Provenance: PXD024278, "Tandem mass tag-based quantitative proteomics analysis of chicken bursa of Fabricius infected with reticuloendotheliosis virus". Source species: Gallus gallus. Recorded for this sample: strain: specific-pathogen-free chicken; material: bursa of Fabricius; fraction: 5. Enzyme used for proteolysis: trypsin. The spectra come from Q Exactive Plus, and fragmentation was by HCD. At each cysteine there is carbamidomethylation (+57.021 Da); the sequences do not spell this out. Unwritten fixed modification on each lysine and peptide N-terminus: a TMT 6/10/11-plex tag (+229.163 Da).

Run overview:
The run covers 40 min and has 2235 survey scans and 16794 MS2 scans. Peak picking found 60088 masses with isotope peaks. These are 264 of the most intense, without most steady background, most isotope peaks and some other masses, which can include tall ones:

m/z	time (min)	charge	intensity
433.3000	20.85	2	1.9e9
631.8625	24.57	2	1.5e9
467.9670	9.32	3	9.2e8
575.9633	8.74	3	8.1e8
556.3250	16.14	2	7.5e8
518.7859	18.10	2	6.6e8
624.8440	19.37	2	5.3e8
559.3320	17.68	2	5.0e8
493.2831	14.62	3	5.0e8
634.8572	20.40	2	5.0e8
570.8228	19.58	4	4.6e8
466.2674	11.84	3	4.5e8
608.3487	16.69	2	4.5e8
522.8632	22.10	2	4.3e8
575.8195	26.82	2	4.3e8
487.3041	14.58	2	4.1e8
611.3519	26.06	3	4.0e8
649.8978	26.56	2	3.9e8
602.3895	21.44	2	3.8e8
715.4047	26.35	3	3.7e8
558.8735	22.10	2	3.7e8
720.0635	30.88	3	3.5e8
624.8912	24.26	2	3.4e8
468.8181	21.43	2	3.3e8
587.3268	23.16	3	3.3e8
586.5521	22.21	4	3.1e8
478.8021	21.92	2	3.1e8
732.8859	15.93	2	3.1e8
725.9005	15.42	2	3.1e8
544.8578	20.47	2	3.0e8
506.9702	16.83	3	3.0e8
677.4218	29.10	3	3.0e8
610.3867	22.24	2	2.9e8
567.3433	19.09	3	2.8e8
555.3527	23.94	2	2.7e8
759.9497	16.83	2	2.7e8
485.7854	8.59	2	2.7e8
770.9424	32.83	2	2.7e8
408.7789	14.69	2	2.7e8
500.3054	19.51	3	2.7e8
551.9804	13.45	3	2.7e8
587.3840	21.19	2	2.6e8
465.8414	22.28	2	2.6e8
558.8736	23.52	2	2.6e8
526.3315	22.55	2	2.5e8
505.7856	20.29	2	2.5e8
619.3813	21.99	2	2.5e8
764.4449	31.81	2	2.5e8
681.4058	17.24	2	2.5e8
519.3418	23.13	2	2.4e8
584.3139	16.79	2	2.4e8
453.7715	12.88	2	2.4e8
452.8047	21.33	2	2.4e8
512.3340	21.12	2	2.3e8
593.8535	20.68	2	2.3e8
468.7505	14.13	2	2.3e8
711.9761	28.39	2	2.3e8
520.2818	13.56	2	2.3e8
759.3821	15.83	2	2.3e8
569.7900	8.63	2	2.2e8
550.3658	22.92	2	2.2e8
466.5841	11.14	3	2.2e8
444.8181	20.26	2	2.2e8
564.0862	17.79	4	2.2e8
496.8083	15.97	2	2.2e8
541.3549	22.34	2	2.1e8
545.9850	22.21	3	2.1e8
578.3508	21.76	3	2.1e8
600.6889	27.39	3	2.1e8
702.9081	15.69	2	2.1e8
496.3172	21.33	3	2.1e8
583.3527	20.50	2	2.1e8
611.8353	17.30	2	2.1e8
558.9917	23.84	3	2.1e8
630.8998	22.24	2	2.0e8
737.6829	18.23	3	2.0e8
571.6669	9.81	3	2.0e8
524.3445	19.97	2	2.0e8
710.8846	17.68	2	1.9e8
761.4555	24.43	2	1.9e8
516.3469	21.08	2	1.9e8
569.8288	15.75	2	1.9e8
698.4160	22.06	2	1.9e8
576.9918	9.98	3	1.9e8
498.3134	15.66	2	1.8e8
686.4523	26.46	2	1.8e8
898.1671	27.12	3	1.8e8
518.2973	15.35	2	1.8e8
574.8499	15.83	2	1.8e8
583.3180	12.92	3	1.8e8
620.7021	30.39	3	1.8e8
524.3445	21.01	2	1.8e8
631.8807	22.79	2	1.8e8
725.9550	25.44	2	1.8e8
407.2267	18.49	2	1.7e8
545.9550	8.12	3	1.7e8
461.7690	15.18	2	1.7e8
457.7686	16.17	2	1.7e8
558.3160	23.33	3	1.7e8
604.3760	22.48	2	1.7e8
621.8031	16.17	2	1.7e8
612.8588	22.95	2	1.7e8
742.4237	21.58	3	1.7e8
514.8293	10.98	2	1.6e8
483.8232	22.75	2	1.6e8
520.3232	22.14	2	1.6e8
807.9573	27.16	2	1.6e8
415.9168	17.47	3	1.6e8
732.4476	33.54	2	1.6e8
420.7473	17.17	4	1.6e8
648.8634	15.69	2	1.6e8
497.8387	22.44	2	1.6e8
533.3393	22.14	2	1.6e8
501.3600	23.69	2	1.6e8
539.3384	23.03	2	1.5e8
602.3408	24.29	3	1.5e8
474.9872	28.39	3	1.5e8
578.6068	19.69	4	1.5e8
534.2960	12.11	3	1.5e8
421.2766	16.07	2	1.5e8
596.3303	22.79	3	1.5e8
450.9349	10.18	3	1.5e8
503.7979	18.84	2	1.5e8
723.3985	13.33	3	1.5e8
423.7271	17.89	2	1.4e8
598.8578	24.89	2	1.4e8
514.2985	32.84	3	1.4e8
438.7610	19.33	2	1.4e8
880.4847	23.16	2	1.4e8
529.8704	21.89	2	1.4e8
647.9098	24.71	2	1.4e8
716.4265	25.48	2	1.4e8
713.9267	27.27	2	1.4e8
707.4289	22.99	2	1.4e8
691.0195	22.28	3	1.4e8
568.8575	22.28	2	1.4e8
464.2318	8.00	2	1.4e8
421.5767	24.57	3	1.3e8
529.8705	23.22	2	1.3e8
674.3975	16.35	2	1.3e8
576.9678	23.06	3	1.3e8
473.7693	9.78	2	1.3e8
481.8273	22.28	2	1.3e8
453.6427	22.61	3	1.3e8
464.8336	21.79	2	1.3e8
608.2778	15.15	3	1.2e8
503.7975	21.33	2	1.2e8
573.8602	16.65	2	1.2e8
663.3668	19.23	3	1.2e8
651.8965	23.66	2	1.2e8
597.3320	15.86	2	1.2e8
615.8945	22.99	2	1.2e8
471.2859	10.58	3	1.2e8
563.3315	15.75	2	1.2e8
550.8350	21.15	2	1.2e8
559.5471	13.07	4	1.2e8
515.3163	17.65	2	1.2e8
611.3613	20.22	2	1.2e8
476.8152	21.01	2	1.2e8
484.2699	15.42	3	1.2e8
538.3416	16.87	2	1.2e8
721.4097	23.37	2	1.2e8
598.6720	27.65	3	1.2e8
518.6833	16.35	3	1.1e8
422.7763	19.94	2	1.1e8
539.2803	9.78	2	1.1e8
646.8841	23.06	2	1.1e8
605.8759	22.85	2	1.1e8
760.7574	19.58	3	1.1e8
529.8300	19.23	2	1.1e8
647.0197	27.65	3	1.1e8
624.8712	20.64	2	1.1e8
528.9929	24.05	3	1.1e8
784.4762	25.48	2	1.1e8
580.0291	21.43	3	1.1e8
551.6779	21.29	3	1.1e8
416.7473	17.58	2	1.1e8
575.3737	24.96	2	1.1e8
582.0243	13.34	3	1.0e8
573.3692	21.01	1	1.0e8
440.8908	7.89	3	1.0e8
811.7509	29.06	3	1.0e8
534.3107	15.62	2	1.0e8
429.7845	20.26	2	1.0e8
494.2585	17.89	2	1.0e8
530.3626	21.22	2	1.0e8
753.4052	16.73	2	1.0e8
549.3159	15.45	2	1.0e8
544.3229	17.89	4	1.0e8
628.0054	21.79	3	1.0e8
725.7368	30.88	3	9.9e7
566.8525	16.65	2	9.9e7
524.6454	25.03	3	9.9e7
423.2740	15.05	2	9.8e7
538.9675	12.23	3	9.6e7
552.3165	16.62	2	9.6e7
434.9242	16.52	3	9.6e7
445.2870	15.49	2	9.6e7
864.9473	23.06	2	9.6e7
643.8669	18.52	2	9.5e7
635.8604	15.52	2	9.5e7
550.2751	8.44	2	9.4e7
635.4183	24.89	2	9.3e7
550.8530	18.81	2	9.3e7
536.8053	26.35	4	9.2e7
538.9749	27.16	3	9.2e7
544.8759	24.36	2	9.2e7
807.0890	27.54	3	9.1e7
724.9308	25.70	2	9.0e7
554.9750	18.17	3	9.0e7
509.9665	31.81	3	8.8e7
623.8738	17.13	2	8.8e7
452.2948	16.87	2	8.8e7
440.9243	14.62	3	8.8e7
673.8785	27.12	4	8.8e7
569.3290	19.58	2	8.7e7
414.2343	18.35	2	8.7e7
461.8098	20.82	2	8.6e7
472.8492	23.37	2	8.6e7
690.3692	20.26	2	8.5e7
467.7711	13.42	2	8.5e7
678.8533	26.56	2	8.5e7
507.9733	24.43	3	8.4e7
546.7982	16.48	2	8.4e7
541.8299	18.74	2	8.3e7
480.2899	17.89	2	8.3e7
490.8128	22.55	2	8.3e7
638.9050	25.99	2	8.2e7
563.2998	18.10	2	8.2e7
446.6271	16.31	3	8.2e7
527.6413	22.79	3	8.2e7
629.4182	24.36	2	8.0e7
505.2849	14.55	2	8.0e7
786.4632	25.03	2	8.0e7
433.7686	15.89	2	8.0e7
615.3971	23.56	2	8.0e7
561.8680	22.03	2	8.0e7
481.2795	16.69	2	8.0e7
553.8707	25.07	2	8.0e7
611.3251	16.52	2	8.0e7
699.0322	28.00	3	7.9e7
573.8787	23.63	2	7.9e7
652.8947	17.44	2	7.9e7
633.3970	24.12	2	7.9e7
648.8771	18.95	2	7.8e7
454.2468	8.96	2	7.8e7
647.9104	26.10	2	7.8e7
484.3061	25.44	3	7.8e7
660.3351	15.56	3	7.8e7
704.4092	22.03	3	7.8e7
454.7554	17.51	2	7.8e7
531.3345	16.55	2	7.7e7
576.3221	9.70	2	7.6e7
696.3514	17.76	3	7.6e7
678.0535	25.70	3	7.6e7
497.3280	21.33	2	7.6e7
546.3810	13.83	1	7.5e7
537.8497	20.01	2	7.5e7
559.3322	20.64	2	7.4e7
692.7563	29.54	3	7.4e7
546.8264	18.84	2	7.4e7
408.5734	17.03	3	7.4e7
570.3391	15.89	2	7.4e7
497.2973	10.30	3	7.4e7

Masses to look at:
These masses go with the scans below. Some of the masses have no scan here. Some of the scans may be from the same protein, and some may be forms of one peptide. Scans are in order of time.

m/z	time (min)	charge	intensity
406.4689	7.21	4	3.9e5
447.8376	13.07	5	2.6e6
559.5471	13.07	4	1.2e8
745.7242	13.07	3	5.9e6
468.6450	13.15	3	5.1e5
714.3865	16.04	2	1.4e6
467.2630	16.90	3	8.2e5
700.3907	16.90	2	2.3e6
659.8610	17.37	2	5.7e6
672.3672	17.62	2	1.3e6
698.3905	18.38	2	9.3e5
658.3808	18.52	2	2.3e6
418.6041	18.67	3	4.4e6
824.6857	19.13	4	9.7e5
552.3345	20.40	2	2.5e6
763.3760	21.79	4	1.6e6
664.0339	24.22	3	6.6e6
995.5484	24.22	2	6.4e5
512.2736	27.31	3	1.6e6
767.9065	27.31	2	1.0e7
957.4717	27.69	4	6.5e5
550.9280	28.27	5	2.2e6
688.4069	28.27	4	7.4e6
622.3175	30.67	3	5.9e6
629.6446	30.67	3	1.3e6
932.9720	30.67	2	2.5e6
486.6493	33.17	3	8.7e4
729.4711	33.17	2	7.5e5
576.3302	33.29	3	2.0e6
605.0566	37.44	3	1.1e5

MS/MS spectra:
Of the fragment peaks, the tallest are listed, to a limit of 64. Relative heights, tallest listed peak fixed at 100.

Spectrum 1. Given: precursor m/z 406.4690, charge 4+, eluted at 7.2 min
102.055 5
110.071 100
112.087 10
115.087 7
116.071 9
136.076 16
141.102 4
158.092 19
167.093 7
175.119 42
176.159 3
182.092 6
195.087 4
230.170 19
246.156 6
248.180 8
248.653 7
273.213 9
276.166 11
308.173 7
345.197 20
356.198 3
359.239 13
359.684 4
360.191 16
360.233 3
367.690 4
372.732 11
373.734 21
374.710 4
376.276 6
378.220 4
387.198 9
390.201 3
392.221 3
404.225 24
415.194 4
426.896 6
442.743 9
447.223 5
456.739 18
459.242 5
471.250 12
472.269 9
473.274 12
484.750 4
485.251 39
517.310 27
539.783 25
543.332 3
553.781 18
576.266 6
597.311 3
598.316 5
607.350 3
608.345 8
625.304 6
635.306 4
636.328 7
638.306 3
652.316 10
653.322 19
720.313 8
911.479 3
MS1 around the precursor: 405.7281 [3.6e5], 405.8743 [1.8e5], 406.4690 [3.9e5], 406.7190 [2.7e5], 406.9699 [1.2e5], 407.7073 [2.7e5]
Assigned peaks:
ion	m/z
imm E	102.055
imm H	110.071
imm R-NH3	112.087
y(1)-NH3	158.092
internal GH-CO	167.093
y(1)	175.119
internal GH	195.087
intact tag	230.170
y(2)	276.166
b(3)²⁺	308.173
b(1)	345.197
y(6)²⁺	356.198
y(3)-NH3	387.198
b(5)²⁺	392.221
y(3)	404.225
y(11)³⁺	426.896
b(6)²⁺	456.739
b(2)	459.242
b(7)²⁺	485.251
y(4)	517.310
b(8)²⁺	553.781
b(3)-NH3	598.316
y(8)	911.479
Top candidate: N[Deamidated]NRPAEGHLQTR (95%); alternatively NN[Deamidated]RPAEGHLQTR (5%)
Localization is not certain.
From: a variant or close relative of Clathrin heavy chain (CLTC, A0A8V1ABS2)

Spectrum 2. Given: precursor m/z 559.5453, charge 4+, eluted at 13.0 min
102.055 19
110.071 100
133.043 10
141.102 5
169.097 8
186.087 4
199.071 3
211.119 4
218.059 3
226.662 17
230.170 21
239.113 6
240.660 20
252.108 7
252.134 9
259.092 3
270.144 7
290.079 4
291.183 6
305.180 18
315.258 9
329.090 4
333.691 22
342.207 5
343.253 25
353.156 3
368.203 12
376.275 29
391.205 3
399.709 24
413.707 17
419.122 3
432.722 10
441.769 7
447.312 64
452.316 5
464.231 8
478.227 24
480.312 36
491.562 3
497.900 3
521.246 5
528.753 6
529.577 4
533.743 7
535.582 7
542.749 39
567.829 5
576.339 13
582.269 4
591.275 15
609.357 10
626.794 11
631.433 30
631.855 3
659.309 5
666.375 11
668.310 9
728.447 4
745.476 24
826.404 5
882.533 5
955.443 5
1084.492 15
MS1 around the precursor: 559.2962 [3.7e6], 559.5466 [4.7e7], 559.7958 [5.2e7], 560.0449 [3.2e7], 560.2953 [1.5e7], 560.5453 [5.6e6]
Assigned peaks:
ion	m/z
imm E	102.055
imm H	110.071
imm C(cam)	133.043
internal PA-CO	141.102
internal PA	169.097
internal NA	186.087
internal TH-CO	211.119
internal GC	218.059
intact tag	230.170
internal TH	239.113
b(2)²⁺	240.660
internal HN	252.108
internal PAT-H2O	252.134
internal EE	259.092
internal PAT	270.144
internal CE	290.079
b(3)²⁺	305.180
a(1)	315.258
b(4)²⁺	333.691
b(1)	343.253
internal THN	353.156
y(1)	376.275
b(5)²⁺	413.707
internal CEE	419.122
y(6)²⁺	441.769
y(2)	447.312
a(2)	452.316
b(6)²⁺	478.227
b(2)	480.312
internal PATHN	521.246
b(7)-H2O²⁺	533.743
b(12)³⁺	535.582
b(7)²⁺	542.749
y(9)-NH3²⁺	567.829
y(9)²⁺	576.339
b(8)-H2O²⁺	582.269
b(8)²⁺	591.275
b(3)	609.357
b(9)²⁺	626.794
y(4)	631.433
y(10)-H2O²⁺	631.855
b(4)	666.375
b(10)-H2O²⁺	668.310
y(5)-NH3	728.447
y(5)	745.476
b(5)	826.404
y(6)	882.533
b(6)	955.443
b(7)	1084.492
Top candidate: IHEGCEEPATHNALAK (99%)
From: Clathrin heavy chain (CLTC, A0A8V1ABS2)

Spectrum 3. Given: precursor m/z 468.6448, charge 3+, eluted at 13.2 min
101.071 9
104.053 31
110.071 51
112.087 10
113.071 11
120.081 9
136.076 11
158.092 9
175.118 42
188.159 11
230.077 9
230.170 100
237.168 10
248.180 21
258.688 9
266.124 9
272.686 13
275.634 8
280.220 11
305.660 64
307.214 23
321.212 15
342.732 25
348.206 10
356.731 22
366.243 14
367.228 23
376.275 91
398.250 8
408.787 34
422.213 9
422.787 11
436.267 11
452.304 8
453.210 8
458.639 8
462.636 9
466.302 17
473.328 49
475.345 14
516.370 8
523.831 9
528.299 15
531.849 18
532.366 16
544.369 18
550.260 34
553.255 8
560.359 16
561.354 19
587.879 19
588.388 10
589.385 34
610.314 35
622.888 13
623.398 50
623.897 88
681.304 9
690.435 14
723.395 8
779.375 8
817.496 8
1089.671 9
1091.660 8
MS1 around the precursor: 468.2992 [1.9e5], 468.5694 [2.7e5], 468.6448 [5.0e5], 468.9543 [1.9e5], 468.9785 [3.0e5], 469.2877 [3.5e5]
Assigned peaks:
ion	m/z
intact tag	230.170
y(2)²⁺	237.168
y(5)-H2O²⁺	356.731
b(3)²⁺	366.243
y(1)	376.275
b(4)²⁺	422.787
parent-H2O³⁺	462.636
b(5)²⁺	466.302
y(2)	473.328
y(3)	560.359
y(6)	817.496
Top candidate: KSGISPK (95%)
From: Protein polybromo-1 (PBRM1, Q90941)

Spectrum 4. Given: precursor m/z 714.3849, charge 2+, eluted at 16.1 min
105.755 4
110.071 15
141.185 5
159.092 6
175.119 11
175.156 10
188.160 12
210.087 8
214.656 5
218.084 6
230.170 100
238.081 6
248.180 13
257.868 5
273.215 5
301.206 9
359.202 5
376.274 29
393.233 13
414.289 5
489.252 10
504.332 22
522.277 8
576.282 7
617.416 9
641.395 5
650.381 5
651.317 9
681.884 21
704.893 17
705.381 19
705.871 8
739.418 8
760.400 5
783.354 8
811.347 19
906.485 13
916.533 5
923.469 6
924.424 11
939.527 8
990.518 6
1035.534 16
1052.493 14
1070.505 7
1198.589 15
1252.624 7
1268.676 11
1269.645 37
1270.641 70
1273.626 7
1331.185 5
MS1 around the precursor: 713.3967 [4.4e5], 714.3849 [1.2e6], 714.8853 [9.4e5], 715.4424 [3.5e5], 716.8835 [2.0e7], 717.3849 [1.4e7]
Assigned peaks:
ion	m/z
intact tag	230.170
y(1)	376.274
b(1)	393.233
y(2)	504.332
b(2)	522.277
y(3)	617.416
b(3)	651.317
parent-H2O²⁺	705.381
parent-NH3²⁺	705.871
a(4)	783.354
b(4)	811.347
y(5)	906.485
b(5)	924.424
y(6)	1035.534
b(6)	1052.493
Top candidate: YEECIQK (99%)
From: peptidylprolyl isomerase (FKBP15, A0A8V1AII9)

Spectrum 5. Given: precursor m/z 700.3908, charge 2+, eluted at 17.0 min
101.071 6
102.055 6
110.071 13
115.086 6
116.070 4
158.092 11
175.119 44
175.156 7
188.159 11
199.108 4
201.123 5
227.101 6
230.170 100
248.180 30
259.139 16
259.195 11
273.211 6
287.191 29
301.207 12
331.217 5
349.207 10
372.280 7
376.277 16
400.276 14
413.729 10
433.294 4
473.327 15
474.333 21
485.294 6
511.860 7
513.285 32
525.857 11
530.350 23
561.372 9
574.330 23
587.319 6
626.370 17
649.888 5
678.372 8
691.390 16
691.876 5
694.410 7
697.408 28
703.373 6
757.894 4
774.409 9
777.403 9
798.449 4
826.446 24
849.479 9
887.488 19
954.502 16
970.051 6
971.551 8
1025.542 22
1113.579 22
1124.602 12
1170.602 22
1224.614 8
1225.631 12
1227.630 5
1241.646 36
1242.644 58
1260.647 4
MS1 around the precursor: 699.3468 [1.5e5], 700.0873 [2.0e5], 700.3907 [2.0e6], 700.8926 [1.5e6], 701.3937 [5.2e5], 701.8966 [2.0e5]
Assigned peaks:
ion	m/z
imm Q	101.071
imm E	102.055
y(1)-NH3	158.092
y(1)	175.119
intact tag	230.170
y(2)-NH3	259.139
a(1)	259.195
b(1)	287.191
a(3)	485.294
b(3)	513.285
y(5)	574.330
b(4)	626.370
parent-H2O²⁺	691.390
parent-NH3²⁺	691.876
b(5)	697.408
y(6)	703.373
y(7)	774.409
a(6)	798.449
b(6)	826.446
y(8)	887.488
b(7)	954.502
b(8)	1025.542
y(10)	1113.579
b(9)	1124.602
Top candidate: GPELAEQAVTR (99%)
From: peptidylprolyl isomerase (FKBP15, A0A8V1AII9)

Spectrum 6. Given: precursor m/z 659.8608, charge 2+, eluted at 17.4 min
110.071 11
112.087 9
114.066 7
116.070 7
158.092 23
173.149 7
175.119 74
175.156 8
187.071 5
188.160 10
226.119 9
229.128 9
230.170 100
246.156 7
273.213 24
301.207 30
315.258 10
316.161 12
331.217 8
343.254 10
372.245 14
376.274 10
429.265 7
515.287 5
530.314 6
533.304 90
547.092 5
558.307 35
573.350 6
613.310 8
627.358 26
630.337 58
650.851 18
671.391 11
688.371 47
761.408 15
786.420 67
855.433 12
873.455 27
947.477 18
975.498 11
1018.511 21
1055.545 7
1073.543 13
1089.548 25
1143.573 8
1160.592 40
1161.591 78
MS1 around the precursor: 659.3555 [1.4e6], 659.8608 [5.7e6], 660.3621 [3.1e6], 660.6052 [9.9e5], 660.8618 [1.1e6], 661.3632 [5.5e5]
Assigned peaks:
ion	m/z
imm R-NH3	112.087
y(1)-NH3	158.092
y(1)	175.119
internal GE	187.071
y(2)-NH3	229.128
intact tag	230.170
y(2)	246.156
a(1)	273.213
b(1)	301.207
y(3)-NH3	316.161
b(2)	372.245
b(3)	429.265
y(5)-H2O	515.287
a(4)	530.314
y(5)	533.304
b(4)	558.307
parent-H2O²⁺	650.851
b(5)	671.391
y(7)	761.408
b(6)	786.420
b(7)-H2O	855.433
b(7)	873.455
y(9)	947.477
y(10)	1018.511
b(9)-H2O	1055.545
Top candidate: AAGELDSLSAR (99%)
From: Laminin subunit beta 3 (LAMB3, A0A8V1AFB8)

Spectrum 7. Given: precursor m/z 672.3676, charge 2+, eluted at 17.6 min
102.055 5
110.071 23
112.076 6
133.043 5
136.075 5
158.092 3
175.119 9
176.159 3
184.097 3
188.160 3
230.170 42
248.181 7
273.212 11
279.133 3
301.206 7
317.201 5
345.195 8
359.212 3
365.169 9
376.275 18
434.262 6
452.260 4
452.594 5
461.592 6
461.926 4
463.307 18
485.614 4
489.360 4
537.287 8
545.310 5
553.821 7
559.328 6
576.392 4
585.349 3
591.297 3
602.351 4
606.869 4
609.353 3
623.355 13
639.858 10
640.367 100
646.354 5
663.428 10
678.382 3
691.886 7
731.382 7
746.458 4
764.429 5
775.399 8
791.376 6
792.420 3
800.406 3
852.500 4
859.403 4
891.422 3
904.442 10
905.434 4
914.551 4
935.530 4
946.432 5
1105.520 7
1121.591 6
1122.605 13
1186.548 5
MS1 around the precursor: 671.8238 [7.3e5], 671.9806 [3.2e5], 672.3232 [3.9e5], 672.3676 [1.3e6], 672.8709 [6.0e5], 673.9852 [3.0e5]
Assigned peaks:
ion	m/z
imm E	102.055
imm Y	136.075
intact tag	230.170
a(1)	317.201
b(1)	345.195
y(1)	376.275
y(2)	489.360
b(3)-CH4SO	591.297
parent-CH4SO²⁺	640.367
b(5)-CH4SO	791.376
y(5)	852.500
Top candidate: DM[Oxidation]YAELK (30%); alternatively DM[Oxidation]FTDLK (25%); alternatively something else (45%)
The fragments do not clearly separate these candidates.
From: Laminin subunit beta 3 (LAMB3, A0A8V1AFB8), if the peptide is right

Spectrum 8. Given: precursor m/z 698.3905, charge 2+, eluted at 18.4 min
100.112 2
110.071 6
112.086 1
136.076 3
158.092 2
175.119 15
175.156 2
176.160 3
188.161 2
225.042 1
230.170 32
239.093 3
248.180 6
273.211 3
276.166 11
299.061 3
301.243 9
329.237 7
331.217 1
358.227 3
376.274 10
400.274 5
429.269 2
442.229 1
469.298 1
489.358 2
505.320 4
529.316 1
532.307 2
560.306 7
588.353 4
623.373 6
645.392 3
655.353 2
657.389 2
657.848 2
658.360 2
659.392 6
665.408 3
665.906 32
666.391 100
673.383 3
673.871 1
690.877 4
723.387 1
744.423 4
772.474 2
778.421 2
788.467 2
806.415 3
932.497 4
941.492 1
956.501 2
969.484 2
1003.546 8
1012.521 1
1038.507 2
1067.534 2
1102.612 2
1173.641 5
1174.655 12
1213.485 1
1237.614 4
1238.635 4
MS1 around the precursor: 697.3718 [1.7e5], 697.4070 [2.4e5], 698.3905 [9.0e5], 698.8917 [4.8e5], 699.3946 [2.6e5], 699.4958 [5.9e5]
Assigned peaks:
ion	m/z
intact tag	230.170
a(1)	301.243
b(1)	329.237
y(1)	376.274
b(2)	400.274
y(2)	505.320
a(3)	532.307
b(3)	560.306
y(3)-CH4SO	588.353
a(4)	645.392
y(4)-CH4SO	659.392
parent-CH4SO²⁺	666.391
b(4)	673.383
y(4)	723.387
b(5)	744.423
y(5)-CH4SO	772.474
y(6)-CH4SO	932.497
b(7)-CH4SO	956.501
y(7)	1067.534
Top candidate: VACIAM[Oxidation]EK (90%)
From: Peripheral plasma membrane protein CASK (CASK, A0A1D5PB73)

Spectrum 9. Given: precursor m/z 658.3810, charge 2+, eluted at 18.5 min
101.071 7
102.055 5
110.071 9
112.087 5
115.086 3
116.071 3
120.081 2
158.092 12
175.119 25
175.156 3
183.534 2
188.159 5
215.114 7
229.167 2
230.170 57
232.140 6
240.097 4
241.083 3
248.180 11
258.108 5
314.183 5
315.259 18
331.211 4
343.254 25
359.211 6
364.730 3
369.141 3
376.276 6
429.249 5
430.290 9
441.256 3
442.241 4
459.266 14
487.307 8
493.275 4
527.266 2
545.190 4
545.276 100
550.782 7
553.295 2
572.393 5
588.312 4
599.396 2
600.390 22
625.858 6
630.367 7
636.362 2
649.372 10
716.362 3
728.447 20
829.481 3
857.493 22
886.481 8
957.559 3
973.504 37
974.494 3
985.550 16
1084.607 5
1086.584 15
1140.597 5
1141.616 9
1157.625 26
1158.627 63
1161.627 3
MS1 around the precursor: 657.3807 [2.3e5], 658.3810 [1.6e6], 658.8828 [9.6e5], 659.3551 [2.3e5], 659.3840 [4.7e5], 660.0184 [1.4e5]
Assigned peaks:
ion	m/z
imm Q	101.071
imm E	102.055
imm R-NH3	112.087
y(1)-NH3	158.092
y(1)	175.119
y(2)-NH3	215.114
intact tag	230.170
y(2)	232.140
internal QE-H2O	240.097
internal QE	258.108
y(3)-NH3	314.183
a(1)	315.259
y(3)	331.211
b(1)	343.254
b(2)	430.290
y(4)-H2O	441.256
y(4)-NH3	442.241
y(4)	459.266
b(3)	487.307
a(4)	572.393
y(5)	588.312
b(4)	600.390
parent-H2O²⁺	649.372
y(6)	716.362
b(5)	728.447
b(6)	857.493
y(8)	886.481
a(7)	957.559
y(9)	973.504
b(7)	985.550
b(8)	1084.607
Top candidate: LSGLQEQVGR (99%)
From: Laminin subunit beta 3 (LAMB3, A0A8V1AFB8)

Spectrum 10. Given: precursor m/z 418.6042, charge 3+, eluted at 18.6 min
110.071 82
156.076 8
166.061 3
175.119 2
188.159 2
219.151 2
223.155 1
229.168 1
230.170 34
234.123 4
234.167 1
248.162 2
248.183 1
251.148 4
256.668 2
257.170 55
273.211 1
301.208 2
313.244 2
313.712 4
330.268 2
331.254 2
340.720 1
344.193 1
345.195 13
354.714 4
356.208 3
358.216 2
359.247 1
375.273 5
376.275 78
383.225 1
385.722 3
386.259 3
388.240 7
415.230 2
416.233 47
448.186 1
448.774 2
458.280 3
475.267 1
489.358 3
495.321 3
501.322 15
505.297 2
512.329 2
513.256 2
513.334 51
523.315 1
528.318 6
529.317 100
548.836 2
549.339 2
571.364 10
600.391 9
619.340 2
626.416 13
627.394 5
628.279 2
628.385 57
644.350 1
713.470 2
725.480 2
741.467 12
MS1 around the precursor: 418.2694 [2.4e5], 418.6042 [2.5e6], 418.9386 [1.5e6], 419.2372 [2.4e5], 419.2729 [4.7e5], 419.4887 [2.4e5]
Assigned peaks:
ion	m/z
imm H	110.071
internal LH-CO	223.155
intact tag	230.170
internal LH	251.148
y(2)²⁺	257.170
y(3)²⁺	313.712
b(1)	345.195
y(1)-NH3	359.247
y(1)	376.275
a(2)	388.240
b(2)	416.233
y(2)-H2O	495.321
a(3)	501.322
y(2)	513.334
b(3)	529.317
a(4)	600.391
y(3)	626.416
b(4)	628.385
a(5)	713.470
y(4)	725.480
b(5)	741.467
Top candidate: DALVLHK (98%)
From: Protein polybromo-1 (PBRM1, Q90941)

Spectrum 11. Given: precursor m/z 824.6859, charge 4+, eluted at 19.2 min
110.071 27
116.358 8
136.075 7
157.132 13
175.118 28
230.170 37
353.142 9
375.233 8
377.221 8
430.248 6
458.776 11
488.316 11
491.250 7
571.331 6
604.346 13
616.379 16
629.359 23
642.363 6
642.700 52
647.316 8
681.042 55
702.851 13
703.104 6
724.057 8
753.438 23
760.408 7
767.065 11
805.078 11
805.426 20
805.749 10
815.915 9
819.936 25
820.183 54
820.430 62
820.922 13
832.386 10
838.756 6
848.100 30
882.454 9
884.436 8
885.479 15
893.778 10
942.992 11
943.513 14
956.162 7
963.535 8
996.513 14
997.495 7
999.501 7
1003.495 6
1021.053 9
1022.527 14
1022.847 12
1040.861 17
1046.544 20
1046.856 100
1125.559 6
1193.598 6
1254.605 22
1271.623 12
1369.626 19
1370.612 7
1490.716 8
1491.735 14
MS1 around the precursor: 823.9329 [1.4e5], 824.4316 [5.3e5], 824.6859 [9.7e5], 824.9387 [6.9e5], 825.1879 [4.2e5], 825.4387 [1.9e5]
Assigned peaks: nothing assigned
Top candidate: unassigned

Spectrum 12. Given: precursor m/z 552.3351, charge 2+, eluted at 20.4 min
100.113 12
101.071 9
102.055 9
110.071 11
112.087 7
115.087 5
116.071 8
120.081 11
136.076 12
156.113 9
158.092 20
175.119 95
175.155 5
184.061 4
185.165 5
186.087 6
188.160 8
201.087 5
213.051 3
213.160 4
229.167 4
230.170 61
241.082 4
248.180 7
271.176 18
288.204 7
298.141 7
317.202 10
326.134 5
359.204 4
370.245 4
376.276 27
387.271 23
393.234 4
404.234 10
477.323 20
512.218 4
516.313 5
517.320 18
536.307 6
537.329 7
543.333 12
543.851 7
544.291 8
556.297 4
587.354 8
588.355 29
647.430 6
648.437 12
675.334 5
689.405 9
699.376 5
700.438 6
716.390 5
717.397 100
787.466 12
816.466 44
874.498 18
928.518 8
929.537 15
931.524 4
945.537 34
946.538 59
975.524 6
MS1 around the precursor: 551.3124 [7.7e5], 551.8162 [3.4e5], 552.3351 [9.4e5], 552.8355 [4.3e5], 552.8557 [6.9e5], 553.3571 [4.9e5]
Assigned peaks:
ion	m/z
imm E	102.055
imm R-NH3	112.087
y(1)-NH3	158.092
y(1)	175.119
internal VI-CO	185.165
internal AE	201.087
internal VI	213.160
intact tag	230.170
y(2)-NH3	271.176
y(2)	288.204
b(1)	317.202
y(3)-NH3	370.245
y(3)	387.271
b(2)	404.234
y(4)	516.313
b(3)	517.320
parent-H2O²⁺	543.333
y(5)	587.354
b(4)	588.355
a(5)	689.405
y(6)	700.438
b(5)	717.397
y(7)	787.466
b(6)	816.466
Top candidate: SSLAEVIR (99%)
From: Centrosomal protein 131 (CEP131, A0A8V1ADG7)

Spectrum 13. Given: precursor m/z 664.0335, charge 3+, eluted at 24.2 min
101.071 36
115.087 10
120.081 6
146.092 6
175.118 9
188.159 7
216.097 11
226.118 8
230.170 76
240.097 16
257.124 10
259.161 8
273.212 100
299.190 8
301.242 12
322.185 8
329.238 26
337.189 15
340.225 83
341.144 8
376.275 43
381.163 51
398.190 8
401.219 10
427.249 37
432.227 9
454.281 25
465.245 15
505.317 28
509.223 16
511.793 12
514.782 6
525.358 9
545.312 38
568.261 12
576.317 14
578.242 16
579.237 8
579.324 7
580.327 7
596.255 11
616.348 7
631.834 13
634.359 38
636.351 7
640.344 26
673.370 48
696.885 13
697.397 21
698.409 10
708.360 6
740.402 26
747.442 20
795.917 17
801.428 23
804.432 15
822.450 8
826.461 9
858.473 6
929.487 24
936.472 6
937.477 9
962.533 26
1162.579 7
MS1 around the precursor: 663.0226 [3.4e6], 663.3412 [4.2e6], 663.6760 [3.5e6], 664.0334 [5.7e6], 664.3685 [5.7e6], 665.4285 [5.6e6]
Assigned peaks:
ion	m/z
imm Q	101.071
intact tag	230.170
y(1)	376.275
b(2)	432.227
y(2)	505.317
b(3)	545.312
y(3)-H2O	616.348
y(3)	634.359
b(4)	673.370
y(4)	747.442
b(5)	801.428
y(5)-NH3	858.473
b(6)	929.487
y(6)	962.533
Top candidate: DSLQQQVSQLEEK (99%)
From: peptidylprolyl isomerase (FKBP15, A0A8V1AII9)

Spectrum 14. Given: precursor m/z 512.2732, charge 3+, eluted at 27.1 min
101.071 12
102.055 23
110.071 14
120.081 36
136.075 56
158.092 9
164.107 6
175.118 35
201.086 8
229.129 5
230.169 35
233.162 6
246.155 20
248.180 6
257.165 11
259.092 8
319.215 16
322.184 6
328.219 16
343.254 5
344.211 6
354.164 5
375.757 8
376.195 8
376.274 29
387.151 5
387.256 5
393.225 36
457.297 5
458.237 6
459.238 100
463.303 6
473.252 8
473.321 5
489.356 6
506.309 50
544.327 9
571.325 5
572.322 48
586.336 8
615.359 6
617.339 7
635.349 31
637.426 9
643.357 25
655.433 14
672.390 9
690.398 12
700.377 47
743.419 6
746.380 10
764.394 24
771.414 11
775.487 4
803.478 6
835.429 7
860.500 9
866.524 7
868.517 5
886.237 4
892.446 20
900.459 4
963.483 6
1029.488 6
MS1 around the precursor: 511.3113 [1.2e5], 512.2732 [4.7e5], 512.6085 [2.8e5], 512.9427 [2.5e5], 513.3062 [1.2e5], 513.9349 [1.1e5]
Assigned peaks:
ion	m/z
imm E	102.055
imm F	120.081
y(1)-NH3	158.092
y(1)	175.118
internal AE	201.086
y(2)-NH3	229.129
intact tag	230.169
y(2)	246.155
internal EE	259.092
b(1)	344.211
y(3)-NH3	376.195
internal GAEE	387.151
y(3)	393.225
b(2)	459.238
y(4)	506.309
a(3)	544.327
b(3)	572.322
y(5)-H2O	617.339
y(5)	635.349
b(4)	643.357
b(5)	700.377
a(6)	743.419
y(6)-H2O	746.380
y(6)	764.394
b(6)	771.414
y(7)	835.429
y(8)	892.446
b(7)	900.459
y(9)	963.483
b(8)	1029.488
Top candidate: NN[Deamidated]LAGAEELFAR (95%); alternatively N[Deamidated]NLAGAEELFAR (5%)
Localization is not certain.
From: Clathrin heavy chain (CLTC, A0A8V1ABS2)

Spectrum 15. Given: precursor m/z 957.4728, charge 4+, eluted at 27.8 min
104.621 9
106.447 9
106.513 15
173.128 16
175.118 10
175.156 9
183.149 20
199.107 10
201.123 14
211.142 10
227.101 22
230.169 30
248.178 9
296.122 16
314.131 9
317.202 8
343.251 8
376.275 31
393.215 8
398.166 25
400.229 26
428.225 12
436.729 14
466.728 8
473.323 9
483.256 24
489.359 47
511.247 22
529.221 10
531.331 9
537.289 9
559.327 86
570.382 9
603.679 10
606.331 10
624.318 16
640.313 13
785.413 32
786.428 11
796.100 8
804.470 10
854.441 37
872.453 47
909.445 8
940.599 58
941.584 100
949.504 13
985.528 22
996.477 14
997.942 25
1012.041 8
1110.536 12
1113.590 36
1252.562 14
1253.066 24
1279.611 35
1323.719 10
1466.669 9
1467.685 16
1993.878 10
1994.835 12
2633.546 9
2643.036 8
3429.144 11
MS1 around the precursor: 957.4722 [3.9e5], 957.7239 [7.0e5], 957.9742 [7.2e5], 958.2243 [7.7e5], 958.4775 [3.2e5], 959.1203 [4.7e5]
Assigned peaks:
ion	m/z
y(1)	175.118
intact tag	230.169
internal PES-H2O	296.122
internal PES	314.131
b(1)	317.202
internal PEGN	398.166
y(3)	400.229
internal PEGNL	511.247
internal PSAASD	529.221
a(3)	531.331
y(4)	537.289
b(3)	559.327
y(5)	624.318
y(11)²⁺	640.313
b(5)	785.413
b(6)-H2O	854.441
b(6)	872.453
y(8)	909.445
b(7)	985.528
y(9)	996.477
b(8)	1113.590
y(24)²⁺	1252.562
y(24)²⁺+i	1253.066
y(11)	1279.611
b(10)	1323.719
y(19)	1993.878
Top candidate: SLEPESLQPLPEGNLPSAASDGEPWSGEVSHPQR (90%)
From: HID1 domain containing (HID1, A0A8V1AJW8)

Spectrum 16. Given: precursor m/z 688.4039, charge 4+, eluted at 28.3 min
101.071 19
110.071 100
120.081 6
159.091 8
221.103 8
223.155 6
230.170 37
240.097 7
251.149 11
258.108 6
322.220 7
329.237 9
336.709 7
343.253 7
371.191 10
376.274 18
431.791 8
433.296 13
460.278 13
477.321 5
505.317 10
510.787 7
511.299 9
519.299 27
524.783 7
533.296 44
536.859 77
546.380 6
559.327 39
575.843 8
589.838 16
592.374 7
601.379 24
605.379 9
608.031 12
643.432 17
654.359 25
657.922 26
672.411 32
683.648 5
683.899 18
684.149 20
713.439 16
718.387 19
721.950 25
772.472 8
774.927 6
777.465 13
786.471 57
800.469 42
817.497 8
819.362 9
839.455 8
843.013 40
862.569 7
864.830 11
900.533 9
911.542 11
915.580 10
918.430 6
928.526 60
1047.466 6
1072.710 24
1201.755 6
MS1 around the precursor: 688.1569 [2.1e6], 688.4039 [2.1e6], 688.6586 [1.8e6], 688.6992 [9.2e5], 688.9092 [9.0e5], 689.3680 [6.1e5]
Assigned peaks:
ion	m/z
imm Q	101.071
imm H	110.071
internal HL-CO	223.155
intact tag	230.170
internal EQ-H2O	240.097
internal HL	251.149
internal EQ	258.108
b(1)	343.253
internal ELQ	371.191
y(1)	376.274
y(3)²⁺	431.791
y(2)	505.317
b(7)-NH3²⁺	524.783
b(7)²⁺	533.296
y(5)²⁺	536.859
b(3)	559.327
b(8)²⁺	589.838
y(6)-H2O²⁺	592.374
y(6)²⁺	601.379
y(11)³⁺	608.031
b(9)²⁺	654.359
y(7)²⁺	657.922
b(4)	672.411
parent-H2O⁴⁺	683.648
parent-NH3⁴⁺	683.899
parent-NH3⁴⁺+i	684.149
y(8)-NH3²⁺	713.439
b(10)²⁺	718.387
y(8)²⁺	721.950
a(5)	772.472
b(11)²⁺	774.927
y(9)-H2O²⁺	777.465
y(9)²⁺	786.471
b(5)	800.469
b(12)²⁺	839.455
y(10)²⁺	843.013
y(3)	862.569
a(6)	900.533
y(11)²⁺	911.542
b(6)	928.526
y(5)	1072.710
y(6)	1201.755
Top candidate: LSELQQHLEQLEPIKEK at M+1 (90%)
From: peptidylprolyl isomerase (FKBP15, A0A8V1AII9)

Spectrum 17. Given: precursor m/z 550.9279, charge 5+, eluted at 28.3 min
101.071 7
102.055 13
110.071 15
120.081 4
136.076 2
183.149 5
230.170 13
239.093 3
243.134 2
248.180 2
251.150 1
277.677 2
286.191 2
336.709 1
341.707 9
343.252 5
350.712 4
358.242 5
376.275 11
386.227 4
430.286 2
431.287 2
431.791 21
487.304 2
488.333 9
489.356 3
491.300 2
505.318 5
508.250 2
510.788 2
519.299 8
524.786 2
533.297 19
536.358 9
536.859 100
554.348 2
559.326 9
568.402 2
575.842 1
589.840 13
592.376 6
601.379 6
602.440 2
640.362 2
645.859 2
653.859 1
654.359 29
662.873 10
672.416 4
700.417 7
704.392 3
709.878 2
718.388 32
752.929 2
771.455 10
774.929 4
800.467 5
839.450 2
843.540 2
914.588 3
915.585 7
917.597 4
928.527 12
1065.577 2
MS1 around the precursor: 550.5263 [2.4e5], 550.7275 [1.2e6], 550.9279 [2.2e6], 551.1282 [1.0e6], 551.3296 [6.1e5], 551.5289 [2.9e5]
Assigned peaks:
ion	m/z
imm Q	101.071
imm E	102.055
imm H	110.071
intact tag	230.170
internal EL	243.134
internal HL	251.150
b(1)	343.252
y(5)³⁺	358.242
y(1)	376.275
b(2)	430.286
y(3)²⁺	431.791
y(2)-H2O	487.304
y(4)²⁺	488.333
y(2)	505.318
internal QHLE	508.250
b(7)-NH3²⁺	524.786
b(7)²⁺	533.297
y(5)²⁺	536.859
b(3)	559.326
internal PIK	568.402
b(8)²⁺	589.840
y(6)-H2O²⁺	592.376
y(6)²⁺	601.379
b(9)²⁺	654.359
b(4)	672.416
b(10)-NH3²⁺	709.878
b(10)²⁺	718.388
b(11)²⁺	774.929
b(5)	800.467
b(12)²⁺	839.450
b(6)	928.527
b(7)	1065.577
Top candidate: LSELQQHLEQLEPIKEK at M+1 (99%)
From: peptidylprolyl isomerase (FKBP15, A0A8V1AII9)

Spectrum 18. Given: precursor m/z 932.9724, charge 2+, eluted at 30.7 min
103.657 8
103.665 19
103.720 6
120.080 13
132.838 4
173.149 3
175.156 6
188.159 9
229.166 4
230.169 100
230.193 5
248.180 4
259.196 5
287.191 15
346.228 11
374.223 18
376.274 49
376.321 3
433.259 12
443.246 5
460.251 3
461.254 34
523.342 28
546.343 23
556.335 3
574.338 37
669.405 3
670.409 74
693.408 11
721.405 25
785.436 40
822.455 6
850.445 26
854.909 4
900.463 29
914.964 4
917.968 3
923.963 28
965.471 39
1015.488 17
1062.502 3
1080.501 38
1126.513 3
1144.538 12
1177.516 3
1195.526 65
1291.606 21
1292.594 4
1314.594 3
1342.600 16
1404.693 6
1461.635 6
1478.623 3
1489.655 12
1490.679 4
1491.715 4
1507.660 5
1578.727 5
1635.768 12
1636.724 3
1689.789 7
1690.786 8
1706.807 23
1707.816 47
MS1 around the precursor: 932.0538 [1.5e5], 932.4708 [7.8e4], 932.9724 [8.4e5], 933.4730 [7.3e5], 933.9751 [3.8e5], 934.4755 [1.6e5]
Assigned peaks:
ion	m/z
imm F	120.080
intact tag	230.169
a(1)	259.196
b(1)	287.191
a(2)	346.228
b(2)	374.223
y(1)	376.274
a(3)	433.259
b(3)-H2O	443.246
b(3)	461.254
y(2)	523.342
a(4)	546.343
b(4)	574.338
y(3)	670.409
a(5)	693.408
b(5)	721.405
y(4)	785.436
a(6)	822.455
b(6)	850.445
y(5)	900.463
parent-H2O²⁺	923.963
b(7)	965.471
y(6)	1015.488
b(8)	1080.501
y(7)-H2O	1126.513
y(7)	1144.538
b(9)-H2O	1177.516
b(9)	1195.526
y(8)	1291.606
a(10)	1314.594
b(10)	1342.600
y(9)	1404.693
b(11)	1489.655
y(10)	1491.715
Top candidate: GSSLFEDDDFFK (99%)
From: peptidylprolyl isomerase (FKBP15, A0A8V1AII9)

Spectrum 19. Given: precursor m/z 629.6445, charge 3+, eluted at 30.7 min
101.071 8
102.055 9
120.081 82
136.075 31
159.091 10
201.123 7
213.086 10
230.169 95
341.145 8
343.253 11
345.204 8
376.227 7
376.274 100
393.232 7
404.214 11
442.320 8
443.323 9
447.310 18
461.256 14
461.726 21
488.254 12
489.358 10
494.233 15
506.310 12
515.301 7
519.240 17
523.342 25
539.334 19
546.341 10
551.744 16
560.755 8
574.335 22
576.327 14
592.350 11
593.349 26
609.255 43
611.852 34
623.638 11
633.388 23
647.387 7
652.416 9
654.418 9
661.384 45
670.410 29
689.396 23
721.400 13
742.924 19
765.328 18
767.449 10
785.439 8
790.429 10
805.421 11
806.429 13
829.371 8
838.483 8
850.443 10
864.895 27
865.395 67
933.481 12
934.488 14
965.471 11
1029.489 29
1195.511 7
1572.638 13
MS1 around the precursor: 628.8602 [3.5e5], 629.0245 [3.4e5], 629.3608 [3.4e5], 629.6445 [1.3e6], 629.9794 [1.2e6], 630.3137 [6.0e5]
Relative to scan 18, the neutral mass is about 21.98 Da heavier. Shared peaks include that scan's b(4), b(5), b(6), b(7), y(1), y(2), y(3) and y(4).
Assigned peaks:
ion	m/z
imm E	102.055
imm F	120.081
intact tag	230.169
y(1)	376.274
b(3)	461.256
y(5)²⁺	461.726
y(2)-NH3	506.310
y(6)²⁺	519.240
y(2)	523.342
a(4)	546.341
b(4)	574.335
parent-H2O³⁺	623.638
y(3)	670.410
b(5)	721.400
y(4)	785.439
b(6)	850.443
b(7)	965.471
Top candidate: GSSLFEDDDFFK, carrying a sodium ion in place of a proton (+21.982 Da) at an undetermined site (90%)
From: peptidylprolyl isomerase (FKBP15, A0A8V1AII9)

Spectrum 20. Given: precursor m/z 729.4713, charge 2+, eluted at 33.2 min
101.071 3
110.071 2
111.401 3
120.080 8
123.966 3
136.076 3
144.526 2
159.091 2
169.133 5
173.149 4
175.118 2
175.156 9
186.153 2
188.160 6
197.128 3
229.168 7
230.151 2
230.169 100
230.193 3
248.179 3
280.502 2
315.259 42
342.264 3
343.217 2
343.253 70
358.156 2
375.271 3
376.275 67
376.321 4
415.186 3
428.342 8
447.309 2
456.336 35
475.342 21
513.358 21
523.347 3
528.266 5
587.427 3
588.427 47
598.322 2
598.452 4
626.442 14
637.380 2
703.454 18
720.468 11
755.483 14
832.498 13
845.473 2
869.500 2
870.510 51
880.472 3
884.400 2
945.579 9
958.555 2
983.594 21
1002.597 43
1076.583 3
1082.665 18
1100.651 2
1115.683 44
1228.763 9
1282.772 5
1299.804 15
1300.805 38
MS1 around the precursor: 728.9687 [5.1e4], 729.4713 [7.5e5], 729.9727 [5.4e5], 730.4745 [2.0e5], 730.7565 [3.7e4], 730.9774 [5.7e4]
Assigned peaks:
ion	m/z
intact tag	230.169
a(1)	315.259
b(1)	343.253
y(1)	376.275
a(2)	428.342
b(2)	456.336
y(2)	475.342
b(3)	513.358
y(3)	588.427
b(4)	626.442
y(4)	703.454
parent-H2O²⁺	720.468
b(5)	755.483
y(5)	832.498
b(6)	870.510
y(6)	945.579
b(7)	983.594
y(7)	1002.597
b(8)	1082.665
y(8)	1115.683
Top candidate: IIGLEDLVK (99%)
From: FGGY carbohydrate kinase domain-containing protein (FGGY, A0A8V1A918)

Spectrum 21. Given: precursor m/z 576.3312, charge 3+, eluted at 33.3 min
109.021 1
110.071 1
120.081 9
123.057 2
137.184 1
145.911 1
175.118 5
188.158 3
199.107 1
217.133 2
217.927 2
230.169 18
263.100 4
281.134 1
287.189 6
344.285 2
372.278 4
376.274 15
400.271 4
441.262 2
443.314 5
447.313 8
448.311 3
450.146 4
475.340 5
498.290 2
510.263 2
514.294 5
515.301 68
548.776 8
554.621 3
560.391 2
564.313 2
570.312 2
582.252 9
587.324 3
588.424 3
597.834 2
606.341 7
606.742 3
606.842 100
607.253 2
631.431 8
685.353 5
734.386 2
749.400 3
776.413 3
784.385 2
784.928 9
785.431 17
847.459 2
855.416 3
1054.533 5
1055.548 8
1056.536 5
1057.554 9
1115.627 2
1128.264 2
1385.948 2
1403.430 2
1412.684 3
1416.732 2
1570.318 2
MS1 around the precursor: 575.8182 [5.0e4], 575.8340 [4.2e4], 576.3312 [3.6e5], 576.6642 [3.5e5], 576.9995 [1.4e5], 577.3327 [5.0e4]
Assigned peaks:
ion	m/z
imm F	120.081
intact tag	230.169
b(1)	287.189
a(2)	372.278
y(1)	376.274
b(2)	400.271
y(6)²⁺	441.262
y(2)	447.313
b(3)	515.301
y(3)	560.391
internal PFSLD[Cation:Na]	582.252
y(9)-H2O²⁺	597.834
y(9)²⁺	606.842
y(4)	631.431
y(8)	1115.627
Top candidate: GIDPFSLDALAK + a sodium ion in place of a proton (+21.982 Da) (site open) (90%)
From: T-complex protein 1 subunit zeta (CCT6, Q5ZJ54)

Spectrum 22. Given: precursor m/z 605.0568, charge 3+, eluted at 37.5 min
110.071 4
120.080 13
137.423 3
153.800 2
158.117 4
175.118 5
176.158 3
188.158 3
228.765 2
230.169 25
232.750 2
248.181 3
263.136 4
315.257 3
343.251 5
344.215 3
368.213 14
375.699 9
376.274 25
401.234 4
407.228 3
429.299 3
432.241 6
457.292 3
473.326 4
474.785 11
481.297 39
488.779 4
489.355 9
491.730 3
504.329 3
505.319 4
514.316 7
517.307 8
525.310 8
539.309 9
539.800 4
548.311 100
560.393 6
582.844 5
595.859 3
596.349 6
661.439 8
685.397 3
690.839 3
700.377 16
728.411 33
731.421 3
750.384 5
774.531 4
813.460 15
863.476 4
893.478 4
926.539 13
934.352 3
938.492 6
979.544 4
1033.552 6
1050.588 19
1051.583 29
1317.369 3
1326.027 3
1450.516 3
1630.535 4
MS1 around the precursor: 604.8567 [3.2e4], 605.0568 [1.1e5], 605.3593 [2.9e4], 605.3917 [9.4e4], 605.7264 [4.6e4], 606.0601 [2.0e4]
Assigned peaks:
ion	m/z
intact tag	230.169
b(1)	344.215
y(1)	376.274
a(2)	429.299
b(2)	457.292
y(2)	489.355
y(3)	560.393
y(4)	661.439
b(4)	700.377
y(5)	774.531
b(5)	813.460
b(6)	926.539
Top candidate: NLQN[Deamidated]LLILTAIK (90%); alternatively NLQ[Deamidated]NLLILTAIK (10%)
Localization is not certain.
From: Clathrin heavy chain (CLTC, A0A8V1ABS2)

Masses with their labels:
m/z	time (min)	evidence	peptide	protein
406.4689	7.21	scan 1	N[Deamidated]NRPAEGHLQTR (site uncertain)	a variant or close relative of CLTC
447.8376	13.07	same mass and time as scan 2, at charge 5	IHEGCEEPATHNALAK	CLTC
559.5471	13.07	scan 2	IHEGCEEPATHNALAK	CLTC
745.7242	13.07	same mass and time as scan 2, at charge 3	IHEGCEEPATHNALAK	CLTC
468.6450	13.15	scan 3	KSGISPK	PBRM1
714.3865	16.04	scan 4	YEECIQK	FKBP15
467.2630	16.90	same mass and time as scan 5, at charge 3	GPELAEQAVTR	FKBP15
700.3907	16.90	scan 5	GPELAEQAVTR	FKBP15
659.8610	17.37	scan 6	AAGELDSLSAR	LAMB3
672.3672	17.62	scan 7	DM[Oxidation]YAELK (only a guess)	LAMB3, if the peptide is right
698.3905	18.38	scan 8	VACIAM[Oxidation]EK	CASK
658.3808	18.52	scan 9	LSGLQEQVGR	LAMB3
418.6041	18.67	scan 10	DALVLHK	PBRM1
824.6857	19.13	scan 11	not assigned	-
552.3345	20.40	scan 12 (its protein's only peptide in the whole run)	SSLAEVIR	CEP131 (rests on one peptide)
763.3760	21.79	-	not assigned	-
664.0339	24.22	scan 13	DSLQQQVSQLEEK	FKBP15
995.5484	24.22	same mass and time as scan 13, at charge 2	DSLQQQVSQLEEK	FKBP15
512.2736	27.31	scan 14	NN[Deamidated]LAGAEELFAR (site uncertain)	CLTC
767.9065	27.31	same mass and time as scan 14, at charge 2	NN[Deamidated]LAGAEELFAR (site uncertain)	CLTC
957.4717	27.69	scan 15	SLEPESLQPLPEGNLPSAASDGEPWSGEVSHPQR	HID1
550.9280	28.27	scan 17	LSELQQHLEQLEPIKEK at M+1	FKBP15
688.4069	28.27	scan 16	LSELQQHLEQLEPIKEK at M+1	FKBP15
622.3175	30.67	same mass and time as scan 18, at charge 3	GSSLFEDDDFFK	FKBP15
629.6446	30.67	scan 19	GSSLFEDDDFFK + a sodium ion in place of a proton (+21.982 Da) (site open)	FKBP15
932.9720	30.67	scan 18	GSSLFEDDDFFK	FKBP15
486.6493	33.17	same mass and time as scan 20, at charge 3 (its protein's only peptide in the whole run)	IIGLEDLVK	FGGY (rests on one peptide)
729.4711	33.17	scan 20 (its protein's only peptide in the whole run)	IIGLEDLVK	FGGY (rests on one peptide)
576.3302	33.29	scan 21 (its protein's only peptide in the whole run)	GIDPFSLDALAK and a sodium ion in place of a proton (+21.982 Da), position not fixed by the fragments	CCT6 (rests on one peptide)
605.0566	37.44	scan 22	NLQN[Deamidated]LLILTAIK (site uncertain)	CLTC

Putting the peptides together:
- Scans 1, 2, 14 and 22: 4 peptides of Clathrin heavy chain (CLTC, A0A8V1ABS2) or of its close relatives.
- Scans 3 and 10: 2 peptides of Protein polybromo-1 (PBRM1, Q90941). These scans cover residues 642-648 and 746-752 of its 1633 residues.
- Scans 4, 5, 13, 16, 17, 18 and 19: 5 peptides of peptidylprolyl isomerase (FKBP15, A0A8V1AII9). These scans cover residues 825-837, 852-868, 883-889, 1059-1069 and 1195-1206 of its 1251 residues.
- Scans 6 and 9: 2 peptides of Laminin subunit beta 3 (LAMB3, A0A8V1AFB8). These scans cover residues 872-882 and 1184-1193 of its 1209 residues. Scan 7 may belong here too.